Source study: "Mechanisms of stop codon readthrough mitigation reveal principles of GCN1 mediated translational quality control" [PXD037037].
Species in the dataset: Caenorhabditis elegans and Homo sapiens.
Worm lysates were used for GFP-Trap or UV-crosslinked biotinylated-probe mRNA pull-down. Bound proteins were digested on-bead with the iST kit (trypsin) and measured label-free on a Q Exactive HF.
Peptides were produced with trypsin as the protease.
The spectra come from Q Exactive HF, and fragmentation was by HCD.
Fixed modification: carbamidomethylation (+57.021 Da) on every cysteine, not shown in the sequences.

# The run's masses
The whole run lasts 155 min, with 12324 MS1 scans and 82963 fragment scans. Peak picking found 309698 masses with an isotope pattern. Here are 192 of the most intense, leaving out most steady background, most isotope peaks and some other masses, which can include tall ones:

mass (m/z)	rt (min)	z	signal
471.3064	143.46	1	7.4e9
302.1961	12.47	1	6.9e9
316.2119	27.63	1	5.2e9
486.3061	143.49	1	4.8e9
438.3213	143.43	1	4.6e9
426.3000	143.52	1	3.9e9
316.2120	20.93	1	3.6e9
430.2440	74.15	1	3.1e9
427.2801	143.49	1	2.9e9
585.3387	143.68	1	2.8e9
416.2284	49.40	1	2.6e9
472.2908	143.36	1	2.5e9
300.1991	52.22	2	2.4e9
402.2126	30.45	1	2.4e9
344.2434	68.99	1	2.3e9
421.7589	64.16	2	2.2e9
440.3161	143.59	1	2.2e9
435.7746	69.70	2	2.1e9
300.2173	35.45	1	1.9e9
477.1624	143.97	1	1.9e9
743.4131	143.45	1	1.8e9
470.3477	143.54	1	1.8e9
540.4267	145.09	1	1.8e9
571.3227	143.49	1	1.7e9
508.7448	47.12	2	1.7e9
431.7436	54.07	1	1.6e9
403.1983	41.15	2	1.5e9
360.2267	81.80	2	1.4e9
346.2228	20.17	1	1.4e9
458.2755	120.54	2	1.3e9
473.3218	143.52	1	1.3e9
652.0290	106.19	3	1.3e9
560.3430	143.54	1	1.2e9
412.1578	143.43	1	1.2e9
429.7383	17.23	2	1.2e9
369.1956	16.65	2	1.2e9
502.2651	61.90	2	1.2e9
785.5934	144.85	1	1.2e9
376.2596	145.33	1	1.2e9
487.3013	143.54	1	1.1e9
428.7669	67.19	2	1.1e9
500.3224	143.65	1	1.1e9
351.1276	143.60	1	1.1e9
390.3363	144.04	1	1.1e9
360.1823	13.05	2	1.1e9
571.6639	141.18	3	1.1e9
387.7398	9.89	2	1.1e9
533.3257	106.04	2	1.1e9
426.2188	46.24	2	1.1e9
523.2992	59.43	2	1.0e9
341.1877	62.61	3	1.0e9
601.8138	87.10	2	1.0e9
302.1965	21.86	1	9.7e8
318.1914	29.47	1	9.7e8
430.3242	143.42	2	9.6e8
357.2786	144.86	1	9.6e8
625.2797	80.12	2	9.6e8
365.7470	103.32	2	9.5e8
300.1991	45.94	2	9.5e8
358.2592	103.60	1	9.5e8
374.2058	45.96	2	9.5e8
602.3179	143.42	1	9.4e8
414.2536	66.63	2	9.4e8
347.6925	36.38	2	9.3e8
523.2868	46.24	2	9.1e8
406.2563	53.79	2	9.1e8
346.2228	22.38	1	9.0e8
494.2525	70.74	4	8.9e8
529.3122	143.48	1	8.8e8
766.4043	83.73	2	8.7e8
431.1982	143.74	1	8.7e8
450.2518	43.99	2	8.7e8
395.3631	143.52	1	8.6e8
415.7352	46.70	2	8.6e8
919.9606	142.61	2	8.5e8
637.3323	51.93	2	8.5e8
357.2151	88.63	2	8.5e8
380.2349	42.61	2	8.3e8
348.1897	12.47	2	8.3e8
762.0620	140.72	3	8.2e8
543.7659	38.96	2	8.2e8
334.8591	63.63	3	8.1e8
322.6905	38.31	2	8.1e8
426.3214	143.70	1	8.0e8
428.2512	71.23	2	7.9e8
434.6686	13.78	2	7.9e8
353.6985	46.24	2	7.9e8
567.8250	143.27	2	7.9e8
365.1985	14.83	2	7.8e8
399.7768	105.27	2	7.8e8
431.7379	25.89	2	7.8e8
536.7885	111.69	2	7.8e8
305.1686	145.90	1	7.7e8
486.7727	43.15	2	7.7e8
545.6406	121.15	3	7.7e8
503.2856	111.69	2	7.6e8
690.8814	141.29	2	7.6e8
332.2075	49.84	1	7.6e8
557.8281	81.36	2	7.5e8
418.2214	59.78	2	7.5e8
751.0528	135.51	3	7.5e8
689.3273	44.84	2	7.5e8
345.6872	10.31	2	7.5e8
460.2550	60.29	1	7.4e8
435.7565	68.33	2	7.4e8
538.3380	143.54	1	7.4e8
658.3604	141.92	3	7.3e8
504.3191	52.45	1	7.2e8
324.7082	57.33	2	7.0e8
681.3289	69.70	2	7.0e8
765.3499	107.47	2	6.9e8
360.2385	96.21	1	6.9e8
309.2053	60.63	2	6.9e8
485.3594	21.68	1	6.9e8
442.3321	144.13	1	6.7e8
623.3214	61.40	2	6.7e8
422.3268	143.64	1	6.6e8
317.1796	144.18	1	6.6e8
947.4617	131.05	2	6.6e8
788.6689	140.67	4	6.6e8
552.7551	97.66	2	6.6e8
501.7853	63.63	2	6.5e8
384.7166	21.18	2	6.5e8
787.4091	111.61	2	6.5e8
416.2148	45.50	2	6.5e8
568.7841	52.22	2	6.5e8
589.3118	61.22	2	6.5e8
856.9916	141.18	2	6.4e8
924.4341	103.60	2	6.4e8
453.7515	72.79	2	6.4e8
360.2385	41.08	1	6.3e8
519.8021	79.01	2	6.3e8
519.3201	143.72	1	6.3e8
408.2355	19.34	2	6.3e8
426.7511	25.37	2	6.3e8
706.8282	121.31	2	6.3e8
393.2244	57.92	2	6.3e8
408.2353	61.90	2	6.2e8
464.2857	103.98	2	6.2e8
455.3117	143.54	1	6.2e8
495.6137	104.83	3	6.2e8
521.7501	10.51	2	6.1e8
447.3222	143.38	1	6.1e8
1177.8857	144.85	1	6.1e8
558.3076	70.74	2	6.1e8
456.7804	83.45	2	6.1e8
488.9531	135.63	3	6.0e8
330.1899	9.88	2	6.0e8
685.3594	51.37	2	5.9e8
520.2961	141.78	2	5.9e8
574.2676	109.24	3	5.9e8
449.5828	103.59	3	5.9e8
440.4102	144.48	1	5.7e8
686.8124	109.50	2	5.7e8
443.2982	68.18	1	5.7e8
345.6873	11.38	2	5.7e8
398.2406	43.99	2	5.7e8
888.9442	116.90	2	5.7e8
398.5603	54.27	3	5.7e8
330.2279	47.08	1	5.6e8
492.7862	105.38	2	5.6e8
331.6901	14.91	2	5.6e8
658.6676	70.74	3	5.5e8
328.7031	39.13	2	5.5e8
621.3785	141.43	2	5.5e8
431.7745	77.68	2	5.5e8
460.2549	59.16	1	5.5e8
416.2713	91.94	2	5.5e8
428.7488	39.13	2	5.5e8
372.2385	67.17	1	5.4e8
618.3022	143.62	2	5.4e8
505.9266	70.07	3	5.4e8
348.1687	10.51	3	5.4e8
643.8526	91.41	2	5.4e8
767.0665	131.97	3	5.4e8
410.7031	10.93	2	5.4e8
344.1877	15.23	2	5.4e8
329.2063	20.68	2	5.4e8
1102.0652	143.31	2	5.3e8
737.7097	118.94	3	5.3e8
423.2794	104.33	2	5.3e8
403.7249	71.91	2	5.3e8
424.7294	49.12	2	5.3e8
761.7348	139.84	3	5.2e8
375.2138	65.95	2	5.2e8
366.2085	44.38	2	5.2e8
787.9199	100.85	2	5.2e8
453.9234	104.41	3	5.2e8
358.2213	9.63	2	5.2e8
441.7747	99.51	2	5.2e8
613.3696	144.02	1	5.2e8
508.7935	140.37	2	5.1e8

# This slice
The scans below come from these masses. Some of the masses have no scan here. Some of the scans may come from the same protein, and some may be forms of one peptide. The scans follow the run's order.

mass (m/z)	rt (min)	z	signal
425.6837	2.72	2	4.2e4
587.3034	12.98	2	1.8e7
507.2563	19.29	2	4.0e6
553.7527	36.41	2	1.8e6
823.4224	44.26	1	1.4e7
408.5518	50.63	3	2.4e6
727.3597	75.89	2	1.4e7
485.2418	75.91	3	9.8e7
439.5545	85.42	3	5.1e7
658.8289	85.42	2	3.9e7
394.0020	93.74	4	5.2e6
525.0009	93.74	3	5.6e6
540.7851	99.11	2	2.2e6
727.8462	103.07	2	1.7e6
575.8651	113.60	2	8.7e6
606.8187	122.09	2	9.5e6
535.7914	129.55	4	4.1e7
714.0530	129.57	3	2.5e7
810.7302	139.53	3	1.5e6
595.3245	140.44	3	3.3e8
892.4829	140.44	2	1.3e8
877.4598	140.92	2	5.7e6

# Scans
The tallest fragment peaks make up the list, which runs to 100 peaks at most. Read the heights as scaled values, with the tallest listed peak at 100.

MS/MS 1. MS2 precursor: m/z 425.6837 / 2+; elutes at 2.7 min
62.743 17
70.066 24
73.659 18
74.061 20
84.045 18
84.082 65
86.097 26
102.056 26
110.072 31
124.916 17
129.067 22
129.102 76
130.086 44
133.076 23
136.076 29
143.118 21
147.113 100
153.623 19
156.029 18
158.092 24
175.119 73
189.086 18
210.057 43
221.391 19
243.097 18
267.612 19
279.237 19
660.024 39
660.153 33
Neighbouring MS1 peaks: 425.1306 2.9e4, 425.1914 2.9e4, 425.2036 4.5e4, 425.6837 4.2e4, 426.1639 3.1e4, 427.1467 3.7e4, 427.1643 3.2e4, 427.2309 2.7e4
Best candidate: no reliable match

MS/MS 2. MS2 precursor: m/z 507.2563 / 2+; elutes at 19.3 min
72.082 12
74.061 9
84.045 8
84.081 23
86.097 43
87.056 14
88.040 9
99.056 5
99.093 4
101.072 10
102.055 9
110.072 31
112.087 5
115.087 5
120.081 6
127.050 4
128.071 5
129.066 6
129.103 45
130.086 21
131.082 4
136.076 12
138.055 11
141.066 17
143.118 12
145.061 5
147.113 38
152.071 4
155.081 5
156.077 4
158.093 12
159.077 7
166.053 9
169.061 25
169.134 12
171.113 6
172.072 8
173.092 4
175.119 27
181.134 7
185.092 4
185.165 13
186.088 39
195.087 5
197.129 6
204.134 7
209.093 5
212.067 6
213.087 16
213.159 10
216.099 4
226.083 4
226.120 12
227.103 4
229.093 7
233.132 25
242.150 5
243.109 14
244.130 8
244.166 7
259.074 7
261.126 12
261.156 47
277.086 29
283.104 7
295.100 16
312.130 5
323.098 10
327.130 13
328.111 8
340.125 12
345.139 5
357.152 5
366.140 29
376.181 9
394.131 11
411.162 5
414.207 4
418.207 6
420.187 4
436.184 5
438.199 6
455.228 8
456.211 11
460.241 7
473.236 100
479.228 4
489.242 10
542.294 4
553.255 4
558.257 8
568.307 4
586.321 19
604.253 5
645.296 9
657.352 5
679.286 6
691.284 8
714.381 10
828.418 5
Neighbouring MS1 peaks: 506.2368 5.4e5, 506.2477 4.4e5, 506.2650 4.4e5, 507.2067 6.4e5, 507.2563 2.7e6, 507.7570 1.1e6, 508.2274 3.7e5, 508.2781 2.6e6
Best candidate: ANNGALPDNK (firm)
Peak labels: {"147.113": "y(1)", "261.156": "y(2)", "376.181": "y(3)", "473.236": "y(4)", "586.321": "y(5)", "657.352": "y(6)", "714.381": "y(7)", "828.418": "y(8)", "186.088": "b(2)", "357.152": "b(4)", "129.103": "y(1)-H2O", "130.086": "y(1)-NH3", "244.130": "y(2)-NH3", "455.228": "y(4)-H2O", "456.211": "y(4)-NH3", "568.307": "y(5)-H2O", "169.061": "b(2)-NH3", "283.104": "b(3)-NH3", "340.125": "b(4)-NH3", "411.162": "b(5)-NH3", "158.093": "a(2)", "242.150": "GAL internal", "243.109": "NGA internal", "327.130": "PDN internal", "84.081": "immonium K-NH3", "86.097": "immonium L/I", "87.056": "immonium N", "88.040": "immonium D"}

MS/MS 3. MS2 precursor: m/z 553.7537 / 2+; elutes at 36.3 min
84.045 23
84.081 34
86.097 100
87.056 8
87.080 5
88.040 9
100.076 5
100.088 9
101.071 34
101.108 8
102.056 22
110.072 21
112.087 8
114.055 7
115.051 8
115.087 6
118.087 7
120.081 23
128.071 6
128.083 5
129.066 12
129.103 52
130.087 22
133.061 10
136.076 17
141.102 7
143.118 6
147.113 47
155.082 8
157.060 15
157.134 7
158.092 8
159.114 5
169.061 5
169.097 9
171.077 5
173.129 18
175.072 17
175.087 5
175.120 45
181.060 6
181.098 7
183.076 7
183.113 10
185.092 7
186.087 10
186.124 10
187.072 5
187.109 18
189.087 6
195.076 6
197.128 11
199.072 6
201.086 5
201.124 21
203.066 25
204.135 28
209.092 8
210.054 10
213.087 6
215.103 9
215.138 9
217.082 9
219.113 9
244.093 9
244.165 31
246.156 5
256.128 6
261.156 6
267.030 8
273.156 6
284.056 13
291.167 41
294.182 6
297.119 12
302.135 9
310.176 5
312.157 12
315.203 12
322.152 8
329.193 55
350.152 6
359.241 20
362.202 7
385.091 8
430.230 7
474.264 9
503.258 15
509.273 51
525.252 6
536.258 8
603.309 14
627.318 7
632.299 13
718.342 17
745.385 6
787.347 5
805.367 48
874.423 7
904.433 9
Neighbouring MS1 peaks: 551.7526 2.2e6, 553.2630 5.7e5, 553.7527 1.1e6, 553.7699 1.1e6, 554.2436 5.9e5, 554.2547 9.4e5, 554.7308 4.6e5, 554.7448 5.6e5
Best candidate: SDVSDEDIAR (firm)
Peak labels: {"175.120": "y(1)", "246.156": "y(2)", "359.241": "y(3)", "474.264": "y(4)", "603.309": "y(5)", "718.342": "y(6)", "805.367": "y(7)", "904.433": "y(8)", "203.066": "b(2)", "302.135": "b(3)", "158.092": "y(1)-NH3", "787.347": "y(7)-H2O", "175.072": "a(2)", "84.045": "immonium E-H2O", "86.097": "immonium L/I", "88.040": "immonium D", "102.056": "immonium E", "112.087": "immonium R-NH3"}

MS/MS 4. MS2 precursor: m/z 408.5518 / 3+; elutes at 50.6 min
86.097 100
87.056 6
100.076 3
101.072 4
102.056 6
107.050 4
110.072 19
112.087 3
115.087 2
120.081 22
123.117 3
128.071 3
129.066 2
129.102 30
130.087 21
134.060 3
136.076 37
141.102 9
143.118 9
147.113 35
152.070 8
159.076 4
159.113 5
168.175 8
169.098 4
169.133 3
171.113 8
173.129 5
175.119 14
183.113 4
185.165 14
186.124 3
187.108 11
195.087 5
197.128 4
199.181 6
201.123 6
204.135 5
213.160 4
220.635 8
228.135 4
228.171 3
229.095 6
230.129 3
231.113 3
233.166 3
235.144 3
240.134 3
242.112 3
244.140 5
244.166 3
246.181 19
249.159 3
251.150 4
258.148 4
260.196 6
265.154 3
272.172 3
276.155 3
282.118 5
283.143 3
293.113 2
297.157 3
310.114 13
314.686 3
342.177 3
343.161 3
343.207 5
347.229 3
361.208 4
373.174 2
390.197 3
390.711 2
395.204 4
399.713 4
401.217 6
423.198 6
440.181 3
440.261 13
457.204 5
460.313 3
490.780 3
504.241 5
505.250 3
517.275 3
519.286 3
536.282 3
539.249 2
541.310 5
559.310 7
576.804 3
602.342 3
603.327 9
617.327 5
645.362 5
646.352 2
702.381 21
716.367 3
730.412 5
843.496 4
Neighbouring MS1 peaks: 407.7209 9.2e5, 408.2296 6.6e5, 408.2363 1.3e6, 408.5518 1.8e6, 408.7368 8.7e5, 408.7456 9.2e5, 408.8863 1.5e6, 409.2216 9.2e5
Best candidate: AN(+0.98)GHLLLNNEK (firm)
Peak labels: {"147.113": "y(1)", "276.155": "y(2)", "390.197": "y(3)", "504.241": "y(4)", "617.327": "y(5)", "730.412": "y(6)", "843.496": "y(7)", "490.780": "y(8)^2", "519.286": "y(9)^2", "576.804": "y(10)^2", "129.102": "y(1)-H2O", "130.087": "y(1)-NH3", "258.148": "y(2)-H2O", "373.174": "y(3)-NH3", "159.076": "a(2)", "310.114": "N(+0.98)GH internal", "342.177": "LNN internal", "423.198": "N(+0.98)GHL internal", "86.097": "immonium L/I", "87.056": "immonium N", "102.056": "immonium E", "110.072": "immonium H"}

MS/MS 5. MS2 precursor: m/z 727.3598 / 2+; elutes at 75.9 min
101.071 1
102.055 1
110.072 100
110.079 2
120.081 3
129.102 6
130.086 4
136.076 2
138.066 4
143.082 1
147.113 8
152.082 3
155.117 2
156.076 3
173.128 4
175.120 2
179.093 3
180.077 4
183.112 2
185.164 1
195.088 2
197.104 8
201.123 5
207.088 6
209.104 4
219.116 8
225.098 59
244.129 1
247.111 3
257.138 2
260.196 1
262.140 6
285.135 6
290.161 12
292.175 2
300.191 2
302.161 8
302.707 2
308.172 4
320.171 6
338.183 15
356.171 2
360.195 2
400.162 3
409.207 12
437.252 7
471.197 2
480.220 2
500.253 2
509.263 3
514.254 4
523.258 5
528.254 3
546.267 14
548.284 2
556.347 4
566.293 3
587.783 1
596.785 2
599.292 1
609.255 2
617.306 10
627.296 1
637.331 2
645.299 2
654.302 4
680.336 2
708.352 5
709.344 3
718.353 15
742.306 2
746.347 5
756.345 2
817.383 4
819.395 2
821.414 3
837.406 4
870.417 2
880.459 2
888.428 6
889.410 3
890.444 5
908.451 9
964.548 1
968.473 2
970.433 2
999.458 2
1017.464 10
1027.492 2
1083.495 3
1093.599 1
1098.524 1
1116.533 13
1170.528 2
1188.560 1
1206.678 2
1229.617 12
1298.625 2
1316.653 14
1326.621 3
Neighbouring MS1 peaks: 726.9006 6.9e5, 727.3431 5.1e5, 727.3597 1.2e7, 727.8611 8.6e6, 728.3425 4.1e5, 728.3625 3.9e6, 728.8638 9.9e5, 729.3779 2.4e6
Best candidate: HSIVEAAEAHFDK (firm)
Peak labels: {"147.113": "y(1)", "262.140": "y(2)", "409.207": "y(3)", "546.267": "y(4)", "617.306": "y(5)", "746.347": "y(6)", "817.383": "y(7)", "888.428": "y(8)", "1017.464": "y(9)", "1116.533": "y(10)", "1229.617": "y(11)", "1316.653": "y(12)", "225.098": "b(2)", "338.183": "b(3)", "437.252": "b(4)", "566.293": "b(5)", "637.331": "b(6)", "837.406": "b(8)", "908.451": "b(9)", "523.258": "b(10)^2", "596.785": "b(11)^2", "654.302": "b(12)^2", "129.102": "y(1)-H2O", "130.086": "y(1)-NH3", "244.129": "y(2)-H2O", "528.254": "y(4)-H2O", "599.292": "y(5)-H2O", "870.417": "y(8)-H2O", "999.458": "y(9)-H2O", "1098.524": "y(10)-H2O", "207.088": "b(2)-H2O", "320.171": "b(3)-H2O", "548.284": "b(5)-H2O", "819.395": "b(8)-H2O", "890.444": "b(9)-H2O", "1027.492": "b(10)-H2O", "514.254": "b(10)-H2O^2", "587.783": "b(11)-H2O^2", "645.299": "b(12)-H2O^2", "197.104": "a(2)", "880.459": "a(9)", "718.353": "precursor-H2O^2", "143.082": "AA internal", "173.128": "SI-CO internal", "183.112": "SI-H2O internal", "201.123": "SI internal", "209.104": "AH internal", "257.138": "HF-CO internal", "285.135": "HF internal", "300.191": "SIV internal", "356.171": "AHF internal", "400.162": "HFD internal", "471.197": "AHFD internal", "102.055": "immonium E", "110.072": "immonium H", "120.081": "immonium F"}

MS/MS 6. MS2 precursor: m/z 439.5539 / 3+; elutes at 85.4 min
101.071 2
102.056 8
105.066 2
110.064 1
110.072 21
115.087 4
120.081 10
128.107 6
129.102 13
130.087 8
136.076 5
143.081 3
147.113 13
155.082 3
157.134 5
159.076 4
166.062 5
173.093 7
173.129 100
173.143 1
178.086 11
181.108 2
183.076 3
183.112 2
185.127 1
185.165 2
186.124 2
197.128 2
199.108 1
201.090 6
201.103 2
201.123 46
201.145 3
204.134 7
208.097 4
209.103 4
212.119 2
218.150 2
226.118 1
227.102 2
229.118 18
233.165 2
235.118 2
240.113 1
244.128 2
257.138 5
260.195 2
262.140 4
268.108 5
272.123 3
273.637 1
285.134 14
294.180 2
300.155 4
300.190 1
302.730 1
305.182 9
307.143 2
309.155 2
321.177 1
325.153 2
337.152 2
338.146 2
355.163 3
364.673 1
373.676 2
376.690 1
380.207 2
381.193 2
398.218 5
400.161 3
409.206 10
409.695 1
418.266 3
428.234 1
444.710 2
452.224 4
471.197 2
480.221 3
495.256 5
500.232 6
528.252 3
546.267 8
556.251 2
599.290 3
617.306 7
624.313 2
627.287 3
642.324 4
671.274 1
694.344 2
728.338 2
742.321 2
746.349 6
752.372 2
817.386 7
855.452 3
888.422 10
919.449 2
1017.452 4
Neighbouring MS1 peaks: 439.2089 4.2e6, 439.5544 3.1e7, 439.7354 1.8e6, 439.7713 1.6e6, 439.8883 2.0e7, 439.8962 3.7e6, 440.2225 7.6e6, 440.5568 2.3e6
Against scan 5, this peptide measures about 137.07 Da lighter. Shared peaks include scan 5's y(2), y(3), y(4), y(5), y(6), y(7), y(8) and y(9). Moved by the same mass, divided by the ion's charge: scan 5's b(3) to 201.123 (b(2) here), b(4) to 300.190 (b(3) here), b(11)^2 to 528.252 (b(10)^2 here).
Best candidate: SIVEAAEAHFDK (firm)
Peak labels: {"147.113": "y(1)", "262.140": "y(2)", "409.206": "y(3)", "546.267": "y(4)", "273.637": "y(4)^2", "617.306": "y(5)", "309.155": "y(5)^2", "746.349": "y(6)", "373.676": "y(6)^2", "817.386": "y(7)", "888.422": "y(8)", "444.710": "y(8)^2", "1017.452": "y(9)", "201.123": "b(2)", "300.190": "b(3)", "528.252": "b(10)^2", "129.102": "y(1)-H2O", "130.087": "y(1)-NH3", "244.128": "y(2)-H2O", "599.290": "y(5)-H2O", "300.155": "y(5)-H2O^2", "728.338": "y(6)-H2O", "364.673": "y(6)-H2O^2", "500.232": "y(9)-H2O^2", "183.112": "b(2)-H2O", "173.129": "a(2)", "115.087": "AA-CO internal", "143.081": "AA internal", "181.108": "AH-CO internal", "209.103": "AH internal", "229.118": "VE internal", "257.138": "HF-CO internal", "272.123": "EAA internal", "285.134": "HF internal", "338.146": "EAH internal", "400.161": "HFD internal", "471.197": "AHFD internal", "102.056": "immonium E", "110.072": "immonium H", "120.081": "immonium F"}

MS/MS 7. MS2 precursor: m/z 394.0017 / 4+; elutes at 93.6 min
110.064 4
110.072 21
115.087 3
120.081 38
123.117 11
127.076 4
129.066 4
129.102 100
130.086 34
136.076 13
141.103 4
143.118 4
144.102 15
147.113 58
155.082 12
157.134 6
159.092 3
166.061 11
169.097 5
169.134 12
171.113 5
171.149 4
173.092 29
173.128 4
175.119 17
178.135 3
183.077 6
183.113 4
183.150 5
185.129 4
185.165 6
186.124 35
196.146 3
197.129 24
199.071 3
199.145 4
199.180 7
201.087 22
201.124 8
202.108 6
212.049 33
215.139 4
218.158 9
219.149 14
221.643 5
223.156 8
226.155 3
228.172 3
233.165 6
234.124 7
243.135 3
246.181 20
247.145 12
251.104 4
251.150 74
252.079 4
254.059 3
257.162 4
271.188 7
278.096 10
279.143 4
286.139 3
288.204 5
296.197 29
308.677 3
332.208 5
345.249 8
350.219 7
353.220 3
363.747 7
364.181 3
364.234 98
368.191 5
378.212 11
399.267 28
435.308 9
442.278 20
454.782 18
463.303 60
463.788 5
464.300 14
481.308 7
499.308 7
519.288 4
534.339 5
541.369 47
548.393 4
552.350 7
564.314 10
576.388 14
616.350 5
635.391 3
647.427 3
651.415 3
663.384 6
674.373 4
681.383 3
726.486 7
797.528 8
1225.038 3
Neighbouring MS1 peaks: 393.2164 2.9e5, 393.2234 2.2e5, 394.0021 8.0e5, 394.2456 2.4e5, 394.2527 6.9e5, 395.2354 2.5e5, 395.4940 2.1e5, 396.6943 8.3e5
Best candidate: IHLVIAEAGKPVVVK (firm)
Peak labels: {"147.113": "y(1)", "246.181": "y(2)", "345.249": "y(3)", "173.128": "y(3)^2", "541.369": "y(5)", "271.188": "y(5)^2", "726.486": "y(7)", "363.747": "y(7)^2", "797.528": "y(8)", "399.267": "y(8)^2", "463.788": "y(9)^2", "499.308": "y(10)^2", "251.150": "b(2)", "364.234": "b(3)", "463.303": "b(4)", "576.388": "b(5)", "647.427": "b(6)", "129.102": "y(1)-H2O", "130.086": "y(1)-NH3", "228.172": "y(2)-H2O", "454.782": "y(9)-H2O^2", "223.156": "a(2)", "435.308": "a(4)", "548.393": "a(5)", "129.066": "AG internal", "157.134": "IA-CO internal", "169.134": "PV-CO internal", "171.149": "VV-CO internal", "173.092": "AE-CO internal", "183.077": "AE-H2O internal", "185.129": "IA internal", "186.124": "GK internal", "197.129": "PV internal", "199.145": "VV internal", "201.087": "AE internal", "226.155": "KP internal", "257.162": "AGK internal", "296.197": "PVV internal", "350.219": "HLV internal", "110.072": "immonium H"}

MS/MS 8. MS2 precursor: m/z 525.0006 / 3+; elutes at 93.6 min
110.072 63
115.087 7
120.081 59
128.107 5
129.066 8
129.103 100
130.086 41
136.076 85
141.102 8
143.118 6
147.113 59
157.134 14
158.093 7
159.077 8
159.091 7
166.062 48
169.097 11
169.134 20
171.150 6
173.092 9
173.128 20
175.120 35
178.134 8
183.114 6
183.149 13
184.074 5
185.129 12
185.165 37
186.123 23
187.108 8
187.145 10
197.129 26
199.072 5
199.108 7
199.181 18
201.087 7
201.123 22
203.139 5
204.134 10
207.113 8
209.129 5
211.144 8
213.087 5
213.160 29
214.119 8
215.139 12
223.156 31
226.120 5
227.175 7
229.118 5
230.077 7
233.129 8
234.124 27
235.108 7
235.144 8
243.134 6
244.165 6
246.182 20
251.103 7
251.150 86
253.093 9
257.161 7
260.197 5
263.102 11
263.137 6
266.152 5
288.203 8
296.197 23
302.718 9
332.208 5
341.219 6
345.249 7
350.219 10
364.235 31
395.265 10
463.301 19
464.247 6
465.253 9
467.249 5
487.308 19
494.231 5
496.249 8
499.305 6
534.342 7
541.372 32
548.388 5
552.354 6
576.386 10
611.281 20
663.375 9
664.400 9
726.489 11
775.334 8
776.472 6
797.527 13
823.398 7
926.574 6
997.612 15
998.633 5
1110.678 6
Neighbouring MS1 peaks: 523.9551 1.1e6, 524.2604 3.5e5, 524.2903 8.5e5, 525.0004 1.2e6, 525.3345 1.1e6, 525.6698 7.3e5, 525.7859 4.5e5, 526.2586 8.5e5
Same neutral mass as scan 7, at another charge and at about the same time. Shared peaks include that scan's y(1), y(2), y(3), y(3)^2, y(5), y(7), y(8) and y(10)^2.
Best candidate: IHLVIAEAGKPVVVK (firm)
Peak labels: {"147.113": "y(1)", "246.182": "y(2)", "345.249": "y(3)", "173.128": "y(3)^2", "541.372": "y(5)", "726.489": "y(7)", "797.527": "y(8)", "926.574": "y(9)", "997.612": "y(10)", "499.305": "y(10)^2", "1110.678": "y(11)", "487.308": "y(14)^3", "251.150": "b(2)", "364.235": "b(3)", "463.301": "b(4)", "576.386": "b(5)", "776.472": "b(7)", "664.400": "b(13)^2", "129.103": "y(1)-H2O", "130.086": "y(1)-NH3", "223.156": "a(2)", "257.161": "AGK internal", "296.197": "PVV internal", "350.219": "HLV internal", "395.265": "PVVV internal", "110.072": "immonium H"}

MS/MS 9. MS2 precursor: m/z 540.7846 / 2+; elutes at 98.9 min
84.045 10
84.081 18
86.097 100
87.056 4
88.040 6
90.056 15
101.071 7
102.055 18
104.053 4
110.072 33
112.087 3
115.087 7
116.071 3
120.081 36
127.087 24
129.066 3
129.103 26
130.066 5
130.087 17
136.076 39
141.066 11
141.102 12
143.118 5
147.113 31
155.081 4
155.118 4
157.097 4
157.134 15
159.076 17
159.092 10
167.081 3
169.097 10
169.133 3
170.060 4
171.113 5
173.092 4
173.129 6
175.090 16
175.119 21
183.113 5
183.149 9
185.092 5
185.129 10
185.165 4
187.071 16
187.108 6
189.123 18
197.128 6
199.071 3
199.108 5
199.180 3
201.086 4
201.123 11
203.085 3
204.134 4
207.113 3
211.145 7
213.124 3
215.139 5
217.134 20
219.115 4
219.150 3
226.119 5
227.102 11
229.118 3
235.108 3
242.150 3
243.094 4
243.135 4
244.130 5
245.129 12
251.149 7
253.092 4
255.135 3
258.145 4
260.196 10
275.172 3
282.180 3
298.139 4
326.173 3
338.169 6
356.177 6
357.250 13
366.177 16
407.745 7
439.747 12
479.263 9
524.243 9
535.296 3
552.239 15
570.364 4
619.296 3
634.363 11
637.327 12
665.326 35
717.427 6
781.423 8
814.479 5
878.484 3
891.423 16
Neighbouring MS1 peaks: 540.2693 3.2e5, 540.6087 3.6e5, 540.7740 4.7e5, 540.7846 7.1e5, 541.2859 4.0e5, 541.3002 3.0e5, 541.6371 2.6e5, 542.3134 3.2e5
Best candidate: AMPFVQM(+15.99)IK (firm)
Peak labels: {"147.113": "y(1)", "260.196": "y(2)", "535.296": "y(4)", "634.363": "y(5)", "781.423": "y(6)", "878.484": "y(7)", "439.747": "y(7)^2", "203.085": "b(2)", "129.103": "y(1)-H2O", "130.087": "y(1)-NH3", "570.364": "y(5)-CH4SO", "717.427": "y(6)-CH4SO", "814.479": "y(7)-CH4SO", "407.745": "y(7)-CH4SO^2", "175.090": "a(2)", "619.296": "PFVQM(+15.99) internal", "84.045": "immonium Q-NH3", "84.081": "immonium K-NH3", "86.097": "immonium L/I", "101.071": "immonium Q", "104.053": "immonium M", "120.081": "immonium F"}

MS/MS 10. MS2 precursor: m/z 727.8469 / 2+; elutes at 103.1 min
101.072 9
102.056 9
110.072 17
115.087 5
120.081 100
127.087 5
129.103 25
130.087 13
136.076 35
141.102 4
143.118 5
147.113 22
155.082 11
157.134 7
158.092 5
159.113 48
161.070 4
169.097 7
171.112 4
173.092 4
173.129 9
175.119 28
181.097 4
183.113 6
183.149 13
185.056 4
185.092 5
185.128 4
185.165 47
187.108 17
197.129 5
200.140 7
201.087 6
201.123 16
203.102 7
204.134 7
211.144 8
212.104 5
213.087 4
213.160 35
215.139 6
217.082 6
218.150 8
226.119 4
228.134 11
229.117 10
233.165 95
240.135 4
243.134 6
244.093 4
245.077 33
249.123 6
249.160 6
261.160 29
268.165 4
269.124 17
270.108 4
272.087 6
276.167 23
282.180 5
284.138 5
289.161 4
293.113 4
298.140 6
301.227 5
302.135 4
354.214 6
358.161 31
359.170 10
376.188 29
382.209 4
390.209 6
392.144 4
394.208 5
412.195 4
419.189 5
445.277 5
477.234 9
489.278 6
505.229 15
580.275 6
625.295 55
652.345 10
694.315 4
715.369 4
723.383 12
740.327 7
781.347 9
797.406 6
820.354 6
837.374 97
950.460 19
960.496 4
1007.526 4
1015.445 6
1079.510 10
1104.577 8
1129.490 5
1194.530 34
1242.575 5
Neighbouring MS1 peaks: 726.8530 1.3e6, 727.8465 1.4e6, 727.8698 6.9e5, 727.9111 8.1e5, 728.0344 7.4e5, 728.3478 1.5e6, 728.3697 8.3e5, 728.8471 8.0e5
Best candidate: FIDELPDGYETR (firm)
Peak labels: {"175.119": "y(1)", "276.167": "y(2)", "625.295": "y(5)", "740.327": "y(6)", "837.374": "y(7)", "419.189": "y(7)^2", "950.460": "y(8)", "1079.510": "y(9)", "1194.530": "y(10)", "261.160": "b(2)", "376.188": "b(3)", "505.229": "b(4)", "715.369": "b(6)", "158.092": "y(1)-NH3", "820.354": "y(7)-NH3", "233.165": "a(2)", "477.234": "a(4)", "183.149": "LP-CO internal", "185.092": "PD-CO internal", "201.123": "ID-CO internal", "211.144": "LP internal", "213.087": "PD internal", "215.139": "EL-CO internal", "217.082": "DE-CO internal", "229.117": "ID internal", "243.134": "EL internal", "245.077": "DE internal", "270.108": "PDG internal", "293.113": "YE internal", "358.161": "IDE internal", "102.056": "immonium E", "120.081": "immonium F", "136.076": "immonium Y"}

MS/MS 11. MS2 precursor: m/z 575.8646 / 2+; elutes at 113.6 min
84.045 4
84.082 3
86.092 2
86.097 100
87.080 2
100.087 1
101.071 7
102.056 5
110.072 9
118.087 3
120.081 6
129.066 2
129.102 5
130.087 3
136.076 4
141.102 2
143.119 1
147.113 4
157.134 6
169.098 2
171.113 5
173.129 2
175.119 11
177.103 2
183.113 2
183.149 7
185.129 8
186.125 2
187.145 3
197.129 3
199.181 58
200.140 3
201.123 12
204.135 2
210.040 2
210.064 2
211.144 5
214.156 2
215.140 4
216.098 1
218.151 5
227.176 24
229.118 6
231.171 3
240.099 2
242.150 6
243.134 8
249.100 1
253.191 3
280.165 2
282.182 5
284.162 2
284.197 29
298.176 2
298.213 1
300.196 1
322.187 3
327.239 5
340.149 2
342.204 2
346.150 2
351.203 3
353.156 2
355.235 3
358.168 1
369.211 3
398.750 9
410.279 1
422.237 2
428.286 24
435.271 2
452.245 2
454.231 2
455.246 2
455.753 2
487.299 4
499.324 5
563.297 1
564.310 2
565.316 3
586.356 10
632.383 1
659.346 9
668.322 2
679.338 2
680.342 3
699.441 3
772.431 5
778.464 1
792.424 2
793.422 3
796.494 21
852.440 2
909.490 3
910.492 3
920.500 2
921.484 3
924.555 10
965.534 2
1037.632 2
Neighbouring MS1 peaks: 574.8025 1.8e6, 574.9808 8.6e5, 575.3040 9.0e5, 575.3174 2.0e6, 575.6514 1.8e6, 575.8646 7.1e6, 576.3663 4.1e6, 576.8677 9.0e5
Best candidate: ILGAPLSAPLAK (firm)
Peak labels: {"147.113": "y(1)", "218.151": "y(2)", "428.286": "y(4)", "499.324": "y(5)", "586.356": "y(6)", "699.441": "y(7)", "796.494": "y(8)", "398.750": "y(8)^2", "924.555": "y(10)", "1037.632": "y(11)", "227.176": "b(2)", "284.197": "b(3)", "355.235": "b(4)", "129.102": "y(1)-H2O", "130.087": "y(1)-NH3", "200.140": "y(2)-H2O", "201.123": "y(2)-NH3", "410.279": "y(4)-H2O", "199.181": "a(2)", "327.239": "a(4)", "101.071": "GA-CO internal", "129.066": "GA internal", "141.102": "AP-CO internal", "143.119": "LG-CO internal", "157.134": "LA-CO internal", "169.098": "AP internal", "171.113": "LG internal", "183.149": "PL-CO internal", "185.129": "LA internal", "211.144": "PL internal", "242.150": "LGA internal", "280.165": "PLS-H2O internal", "282.182": "APL internal", "298.176": "PLS internal", "369.211": "APLS internal", "84.082": "immonium K-NH3", "86.097": "immonium L/I"}

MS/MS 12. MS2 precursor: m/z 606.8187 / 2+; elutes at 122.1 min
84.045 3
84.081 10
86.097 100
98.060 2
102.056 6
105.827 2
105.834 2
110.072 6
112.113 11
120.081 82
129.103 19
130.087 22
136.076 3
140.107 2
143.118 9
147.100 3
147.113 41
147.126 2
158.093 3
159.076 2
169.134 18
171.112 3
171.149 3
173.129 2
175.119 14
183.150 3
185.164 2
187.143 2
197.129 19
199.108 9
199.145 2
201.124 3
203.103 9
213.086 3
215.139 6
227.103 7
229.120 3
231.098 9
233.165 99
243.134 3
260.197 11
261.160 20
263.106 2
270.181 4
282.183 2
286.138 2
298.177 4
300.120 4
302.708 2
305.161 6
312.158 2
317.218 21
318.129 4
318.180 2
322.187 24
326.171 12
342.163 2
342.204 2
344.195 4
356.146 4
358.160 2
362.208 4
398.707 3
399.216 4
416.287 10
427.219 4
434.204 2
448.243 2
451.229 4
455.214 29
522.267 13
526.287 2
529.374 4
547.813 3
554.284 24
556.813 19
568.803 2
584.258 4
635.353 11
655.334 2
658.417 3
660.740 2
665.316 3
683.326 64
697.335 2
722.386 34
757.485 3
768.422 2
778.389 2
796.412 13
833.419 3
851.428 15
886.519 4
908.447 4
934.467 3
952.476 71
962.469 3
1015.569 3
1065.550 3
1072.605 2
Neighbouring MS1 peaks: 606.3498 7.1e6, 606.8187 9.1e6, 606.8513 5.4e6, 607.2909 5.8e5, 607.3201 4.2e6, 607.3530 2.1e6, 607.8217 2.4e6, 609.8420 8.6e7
Best candidate: FITESLAEFR (firm)
Peak labels: {"175.119": "y(1)", "322.187": "y(2)", "451.229": "y(3)", "522.267": "y(4)", "635.353": "y(5)", "318.180": "y(5)^2", "722.386": "y(6)", "851.428": "y(7)", "952.476": "y(8)", "1065.550": "y(9)", "261.160": "b(2)", "362.208": "b(3)", "158.093": "y(1)-NH3", "305.161": "y(2)-NH3", "434.204": "y(3)-NH3", "833.419": "y(7)-H2O", "934.467": "y(8)-H2O", "344.195": "b(3)-H2O", "233.165": "a(2)", "173.129": "SL-CO internal", "187.143": "IT-CO internal", "197.129": "IT-H2O internal", "201.124": "SL internal", "203.103": "TE-CO internal", "213.086": "TE-H2O internal", "215.139": "IT internal", "231.098": "TE internal", "300.120": "TES-H2O internal", "318.129": "TES internal", "84.045": "immonium E-H2O", "86.097": "immonium L/I", "102.056": "immonium E", "120.081": "immonium F"}

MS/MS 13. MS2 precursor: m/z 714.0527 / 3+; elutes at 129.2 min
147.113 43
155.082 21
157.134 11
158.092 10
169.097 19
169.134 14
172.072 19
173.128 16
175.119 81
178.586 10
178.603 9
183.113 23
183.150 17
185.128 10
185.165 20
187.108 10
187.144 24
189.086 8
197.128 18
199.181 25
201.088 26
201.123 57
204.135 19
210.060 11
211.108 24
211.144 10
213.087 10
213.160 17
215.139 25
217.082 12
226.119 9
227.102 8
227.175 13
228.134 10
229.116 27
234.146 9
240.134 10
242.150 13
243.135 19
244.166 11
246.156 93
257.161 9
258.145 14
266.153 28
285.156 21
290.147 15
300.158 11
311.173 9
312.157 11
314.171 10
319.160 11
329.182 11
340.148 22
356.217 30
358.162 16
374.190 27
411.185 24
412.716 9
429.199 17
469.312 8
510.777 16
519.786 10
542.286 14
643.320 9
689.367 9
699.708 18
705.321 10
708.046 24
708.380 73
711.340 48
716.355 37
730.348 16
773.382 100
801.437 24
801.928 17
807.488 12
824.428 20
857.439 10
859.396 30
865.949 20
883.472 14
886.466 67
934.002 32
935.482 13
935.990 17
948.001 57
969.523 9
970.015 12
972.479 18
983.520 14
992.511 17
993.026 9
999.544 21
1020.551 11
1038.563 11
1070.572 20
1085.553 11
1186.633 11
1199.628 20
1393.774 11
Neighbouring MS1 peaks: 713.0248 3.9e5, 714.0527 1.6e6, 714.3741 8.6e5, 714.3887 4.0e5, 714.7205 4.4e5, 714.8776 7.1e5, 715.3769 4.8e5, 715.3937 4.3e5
Best candidate: GPVREGDILTLLESEREAR (firm)
Peak labels: {"175.119": "y(1)", "246.156": "y(2)", "266.153": "y(4)^2", "374.190": "y(6)^2", "801.437": "y(14)^2", "865.949": "y(15)^2", "155.082": "b(2)", "711.340": "b(7)", "824.428": "b(8)", "412.716": "b(8)^2", "1038.563": "b(10)", "519.786": "b(10)^2", "1393.774": "b(13)", "883.472": "b(16)^2", "948.001": "b(17)^2", "983.520": "b(18)^2", "158.092": "y(1)-NH3", "643.320": "y(5)-NH3", "730.348": "y(6)-NH3", "859.396": "y(7)-NH3", "972.479": "y(8)-NH3", "1085.553": "y(9)-NH3", "857.439": "y(15)-NH3^2", "935.482": "y(16)-NH3^2", "290.147": "b(6)-NH3^2", "1020.551": "b(10)-H2O", "510.777": "b(10)-H2O^2", "708.046": "precursor-H2O^3", "708.380": "precursor-NH3^3", "1070.572": "precursor^2", "356.217": "LLE internal", "935.990": "y(16)-NH3^2+i"}
Apparently also in the isolation window: EVEALLGPLTDDR, charge 2, m/z 714.38; its peaks: b(2) 229.116, b(3) 358.162, b(4) 429.199, b(5) 542.286, y(6) 716.355, y(7) 773.382, y(8) 886.466, y(9) 999.544, y(11) 1199.628

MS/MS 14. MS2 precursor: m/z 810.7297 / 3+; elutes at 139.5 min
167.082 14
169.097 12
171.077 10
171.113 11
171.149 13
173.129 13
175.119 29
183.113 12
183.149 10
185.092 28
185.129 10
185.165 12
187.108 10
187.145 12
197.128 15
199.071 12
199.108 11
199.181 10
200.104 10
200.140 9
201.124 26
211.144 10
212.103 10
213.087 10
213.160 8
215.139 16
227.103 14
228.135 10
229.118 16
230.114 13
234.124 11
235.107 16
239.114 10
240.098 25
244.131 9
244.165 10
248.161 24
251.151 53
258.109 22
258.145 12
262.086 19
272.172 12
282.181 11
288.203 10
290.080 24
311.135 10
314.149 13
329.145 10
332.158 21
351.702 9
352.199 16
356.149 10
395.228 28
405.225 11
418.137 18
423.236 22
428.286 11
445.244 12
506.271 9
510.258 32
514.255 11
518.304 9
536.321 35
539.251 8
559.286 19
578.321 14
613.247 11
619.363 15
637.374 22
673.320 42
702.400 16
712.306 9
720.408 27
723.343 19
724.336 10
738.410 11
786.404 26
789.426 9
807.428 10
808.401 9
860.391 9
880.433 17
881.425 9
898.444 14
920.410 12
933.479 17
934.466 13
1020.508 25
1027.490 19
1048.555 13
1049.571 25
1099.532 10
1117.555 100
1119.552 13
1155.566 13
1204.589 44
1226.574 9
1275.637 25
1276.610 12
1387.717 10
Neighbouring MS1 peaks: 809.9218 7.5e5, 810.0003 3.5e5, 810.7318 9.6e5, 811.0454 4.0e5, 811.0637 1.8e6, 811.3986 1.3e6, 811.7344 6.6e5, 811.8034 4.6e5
Best candidate: LHTALTTCEQASPSFLYDFTK (firm)
Peak labels: {"248.161": "y(2)", "395.228": "y(3)", "510.258": "y(4)", "673.320": "y(5)", "786.404": "y(6)", "933.479": "y(7)", "1020.508": "y(8)", "1117.555": "y(9)", "559.286": "y(9)^2", "1204.589": "y(10)", "1275.637": "y(11)", "251.151": "b(2)", "352.199": "b(3)", "423.236": "b(4)", "536.321": "b(5)", "637.374": "b(6)", "738.410": "b(7)", "898.444": "b(8)", "1027.490": "b(9)", "514.255": "b(9)^2", "1155.566": "b(10)", "1226.574": "b(11)", "1099.532": "y(9)-H2O", "405.225": "b(4)-H2O", "518.304": "b(5)-H2O", "619.363": "b(6)-H2O", "720.408": "b(7)-H2O", "880.433": "b(8)-H2O", "167.082": "SP-H2O internal", "185.092": "SP internal", "185.129": "AL internal", "187.145": "LT-CO internal", "197.128": "LT-H2O internal", "200.104": "QA internal", "215.139": "LT internal", "230.114": "EQ-CO internal", "235.107": "SF internal", "239.114": "HT internal", "240.098": "EQ-H2O internal", "258.109": "EQ internal", "262.086": "TC internal", "290.080": "CE internal", "311.135": "EQA-H2O internal", "314.149": "PSF-H2O internal", "329.145": "EQA internal", "332.158": "PSF internal", "418.137": "CEQ internal", "445.244": "PSFL internal", "539.251": "FLYD internal"}

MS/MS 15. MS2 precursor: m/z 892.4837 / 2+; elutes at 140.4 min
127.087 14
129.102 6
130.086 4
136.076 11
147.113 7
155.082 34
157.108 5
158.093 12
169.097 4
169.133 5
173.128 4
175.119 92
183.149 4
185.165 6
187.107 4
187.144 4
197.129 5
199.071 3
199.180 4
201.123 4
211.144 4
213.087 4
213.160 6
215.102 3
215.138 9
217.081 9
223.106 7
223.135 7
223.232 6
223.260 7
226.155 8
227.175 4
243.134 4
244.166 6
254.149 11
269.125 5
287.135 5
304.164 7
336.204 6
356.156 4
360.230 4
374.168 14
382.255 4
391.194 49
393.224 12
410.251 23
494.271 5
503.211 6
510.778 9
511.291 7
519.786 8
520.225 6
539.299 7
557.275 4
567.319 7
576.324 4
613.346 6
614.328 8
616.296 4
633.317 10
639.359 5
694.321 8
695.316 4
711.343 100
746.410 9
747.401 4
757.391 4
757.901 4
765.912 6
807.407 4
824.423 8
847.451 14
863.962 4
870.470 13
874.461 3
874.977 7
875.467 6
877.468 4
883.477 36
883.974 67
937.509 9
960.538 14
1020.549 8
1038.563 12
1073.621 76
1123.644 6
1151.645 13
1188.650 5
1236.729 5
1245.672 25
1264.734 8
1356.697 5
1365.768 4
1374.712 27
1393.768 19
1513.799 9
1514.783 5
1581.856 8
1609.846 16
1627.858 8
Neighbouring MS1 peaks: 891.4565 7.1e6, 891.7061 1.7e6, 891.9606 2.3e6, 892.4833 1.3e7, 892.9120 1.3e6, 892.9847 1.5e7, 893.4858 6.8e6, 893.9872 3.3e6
Compared with scan 13, the neutral mass is about 356.18 Da lighter. The peaks in common include that scan's b(2), b(7), b(8), b(10), b(10)^2, b(13) and y(1).
Best candidate: GPVREGDILTLLESER (firm)
Peak labels: {"175.119": "y(1)", "304.164": "y(2)", "391.194": "y(3)", "633.317": "y(5)", "746.410": "y(6)", "847.451": "y(7)", "960.538": "y(8)", "1073.621": "y(9)", "1188.650": "y(10)", "1245.672": "y(11)", "1374.712": "y(12)", "765.912": "y(13)^2", "863.962": "y(15)^2", "155.082": "b(2)", "254.149": "b(3)", "410.251": "b(4)", "539.299": "b(5)", "711.343": "b(7)", "824.423": "b(8)", "937.509": "b(9)", "1038.563": "b(10)", "519.786": "b(10)^2", "1151.645": "b(11)", "576.324": "b(11)^2", "1264.734": "b(12)", "1393.768": "b(13)", "1609.846": "b(15)", "157.108": "y(1)-H2O", "158.093": "y(1)-NH3", "287.135": "y(2)-NH3", "374.168": "y(3)-NH3", "503.211": "y(4)-NH3", "616.296": "y(5)-NH3", "614.328": "y(11)-H2O^2", "1356.697": "y(12)-H2O", "1513.799": "y(13)-NH3", "757.391": "y(13)-NH3^2", "393.224": "b(4)-NH3", "694.321": "b(7)-NH3", "807.407": "b(8)-NH3", "1020.549": "b(10)-H2O", "510.778": "b(10)-H2O^2", "567.319": "b(11)-H2O^2", "127.087": "a(2)", "226.155": "a(3)", "382.255": "a(4)", "1123.644": "a(11)", "1236.729": "a(12)", "1365.768": "a(13)", "1581.856": "a(15)", "883.477": "precursor-H2O^2", "883.974": "precursor-NH3^2", "169.133": "PV-CO internal", "187.144": "LT-CO internal", "197.129": "PV internal", "199.071": "ES-H2O internal", "199.180": "IL-CO internal", "215.138": "LT internal", "217.081": "ES internal", "227.175": "IL internal", "243.134": "LE internal"}

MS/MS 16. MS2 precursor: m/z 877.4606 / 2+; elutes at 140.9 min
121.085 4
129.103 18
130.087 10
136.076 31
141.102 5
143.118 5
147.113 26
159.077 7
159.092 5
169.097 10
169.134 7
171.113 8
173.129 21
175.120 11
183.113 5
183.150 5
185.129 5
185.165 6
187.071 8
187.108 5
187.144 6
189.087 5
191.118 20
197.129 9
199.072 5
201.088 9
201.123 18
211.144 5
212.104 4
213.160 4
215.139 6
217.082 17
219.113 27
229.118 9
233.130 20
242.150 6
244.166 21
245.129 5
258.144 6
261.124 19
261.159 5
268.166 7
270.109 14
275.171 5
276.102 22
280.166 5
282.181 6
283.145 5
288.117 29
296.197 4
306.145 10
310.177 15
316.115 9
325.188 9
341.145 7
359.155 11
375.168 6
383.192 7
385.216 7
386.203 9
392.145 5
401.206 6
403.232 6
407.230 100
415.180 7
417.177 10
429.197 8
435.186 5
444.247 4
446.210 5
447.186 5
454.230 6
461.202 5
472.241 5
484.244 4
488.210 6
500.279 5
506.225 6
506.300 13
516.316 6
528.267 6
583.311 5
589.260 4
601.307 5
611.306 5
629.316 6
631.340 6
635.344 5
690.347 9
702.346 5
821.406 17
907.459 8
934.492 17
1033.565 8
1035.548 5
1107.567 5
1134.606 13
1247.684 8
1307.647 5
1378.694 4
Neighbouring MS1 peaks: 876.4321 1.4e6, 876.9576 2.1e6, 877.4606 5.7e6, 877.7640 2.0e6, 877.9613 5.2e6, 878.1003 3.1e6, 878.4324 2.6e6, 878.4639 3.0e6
Best candidate: FASEALTVIGEEVPYK as its M+1 isotope (firm)
Peak labels: {"147.113": "y(1)", "310.177": "y(2)", "407.230": "y(3)", "506.300": "y(4)", "635.344": "y(5)", "821.406": "y(7)", "934.492": "y(8)", "1033.565": "y(9)", "1134.606": "y(10)", "1247.684": "y(11)", "219.113": "b(2)", "306.145": "b(3)", "435.186": "b(4)", "506.225": "b(5)", "129.103": "y(1)-H2O", "130.087": "y(1)-NH3", "417.177": "b(4)-H2O", "488.210": "b(5)-H2O", "702.346": "b(7)-H2O", "191.118": "a(2)", "270.109": "ASE-H2O internal", "288.117": "ASE internal", "316.115": "GEE internal", "359.155": "ASEA internal", "401.206": "SEAL internal", "415.180": "GEEV internal", "429.197": "IGEE internal", "136.076": "immonium Y"}

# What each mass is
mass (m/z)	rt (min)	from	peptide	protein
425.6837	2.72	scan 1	unlabelled	-
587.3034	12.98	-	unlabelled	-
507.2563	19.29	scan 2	ANNGALPDNK	lars-1
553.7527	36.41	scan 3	SDVSDEDIAR	pgp-9
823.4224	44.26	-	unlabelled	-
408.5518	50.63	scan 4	AN(+0.98)GHLLLNNEK	lars-1
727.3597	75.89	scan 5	HSIVEAAEAHFDK	Cardiac phospholamban (A5Z2S9)
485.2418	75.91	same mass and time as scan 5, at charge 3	HSIVEAAEAHFDK	Cardiac phospholamban (A5Z2S9)
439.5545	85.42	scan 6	SIVEAAEAHFDK	Cardiac phospholamban (A5Z2S9)
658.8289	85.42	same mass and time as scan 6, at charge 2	SIVEAAEAHFDK	Cardiac phospholamban (A5Z2S9)
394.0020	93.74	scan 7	IHLVIAEAGKPVVVK	pbs-6
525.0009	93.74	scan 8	IHLVIAEAGKPVVVK	pbs-6
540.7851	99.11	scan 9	AMPFVQM(+15.99)IK	lars-1
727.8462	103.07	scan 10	FIDELPDGYETR	pgp-9
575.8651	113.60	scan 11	ILGAPLSAPLAK	lars-1
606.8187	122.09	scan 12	FITESLAEFR	lars-1
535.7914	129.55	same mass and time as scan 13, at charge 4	GPVREGDILTLLESEREAR	rps-28
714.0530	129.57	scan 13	GPVREGDILTLLESEREAR	rps-28
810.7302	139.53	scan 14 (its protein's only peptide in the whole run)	LHTALTTCEQASPSFLYDFTK	ccm-3 (rests on one peptide)
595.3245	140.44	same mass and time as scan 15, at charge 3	GPVREGDILTLLESER	rps-28
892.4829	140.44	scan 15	GPVREGDILTLLESER	rps-28
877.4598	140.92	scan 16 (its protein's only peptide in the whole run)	FASEALTVIGEEVPYK as its M+1 isotope	tir-1 (rests on one peptide)

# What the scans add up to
- Scans 2, 4, 9, 11 and 12: 5 peptides of Leucine--tRNA ligase (lars-1, Q09996). These scans cover residues 358-369, 708-718, 907-916, 965-974 and 993-1001 of its 1186 residues.
- Scans 3 and 10: 2 peptides of p-GlycoProtein related (pgp-9, G5EG58). These scans cover residues 484-493 and 1152-1163 of its 1294 residues.
- Scans 5 and 6: 2 peptides of Cardiac phospholamban (CELE_ZK809.8, A5Z2S9). These scans cover residues 16-28 of its 64 residues.
- Scans 13 and 15: 2 peptides of Small ribosomal subunit protein eS28 (rps-28, Q95Y04). These scans cover residues 44-62 of its 65 residues.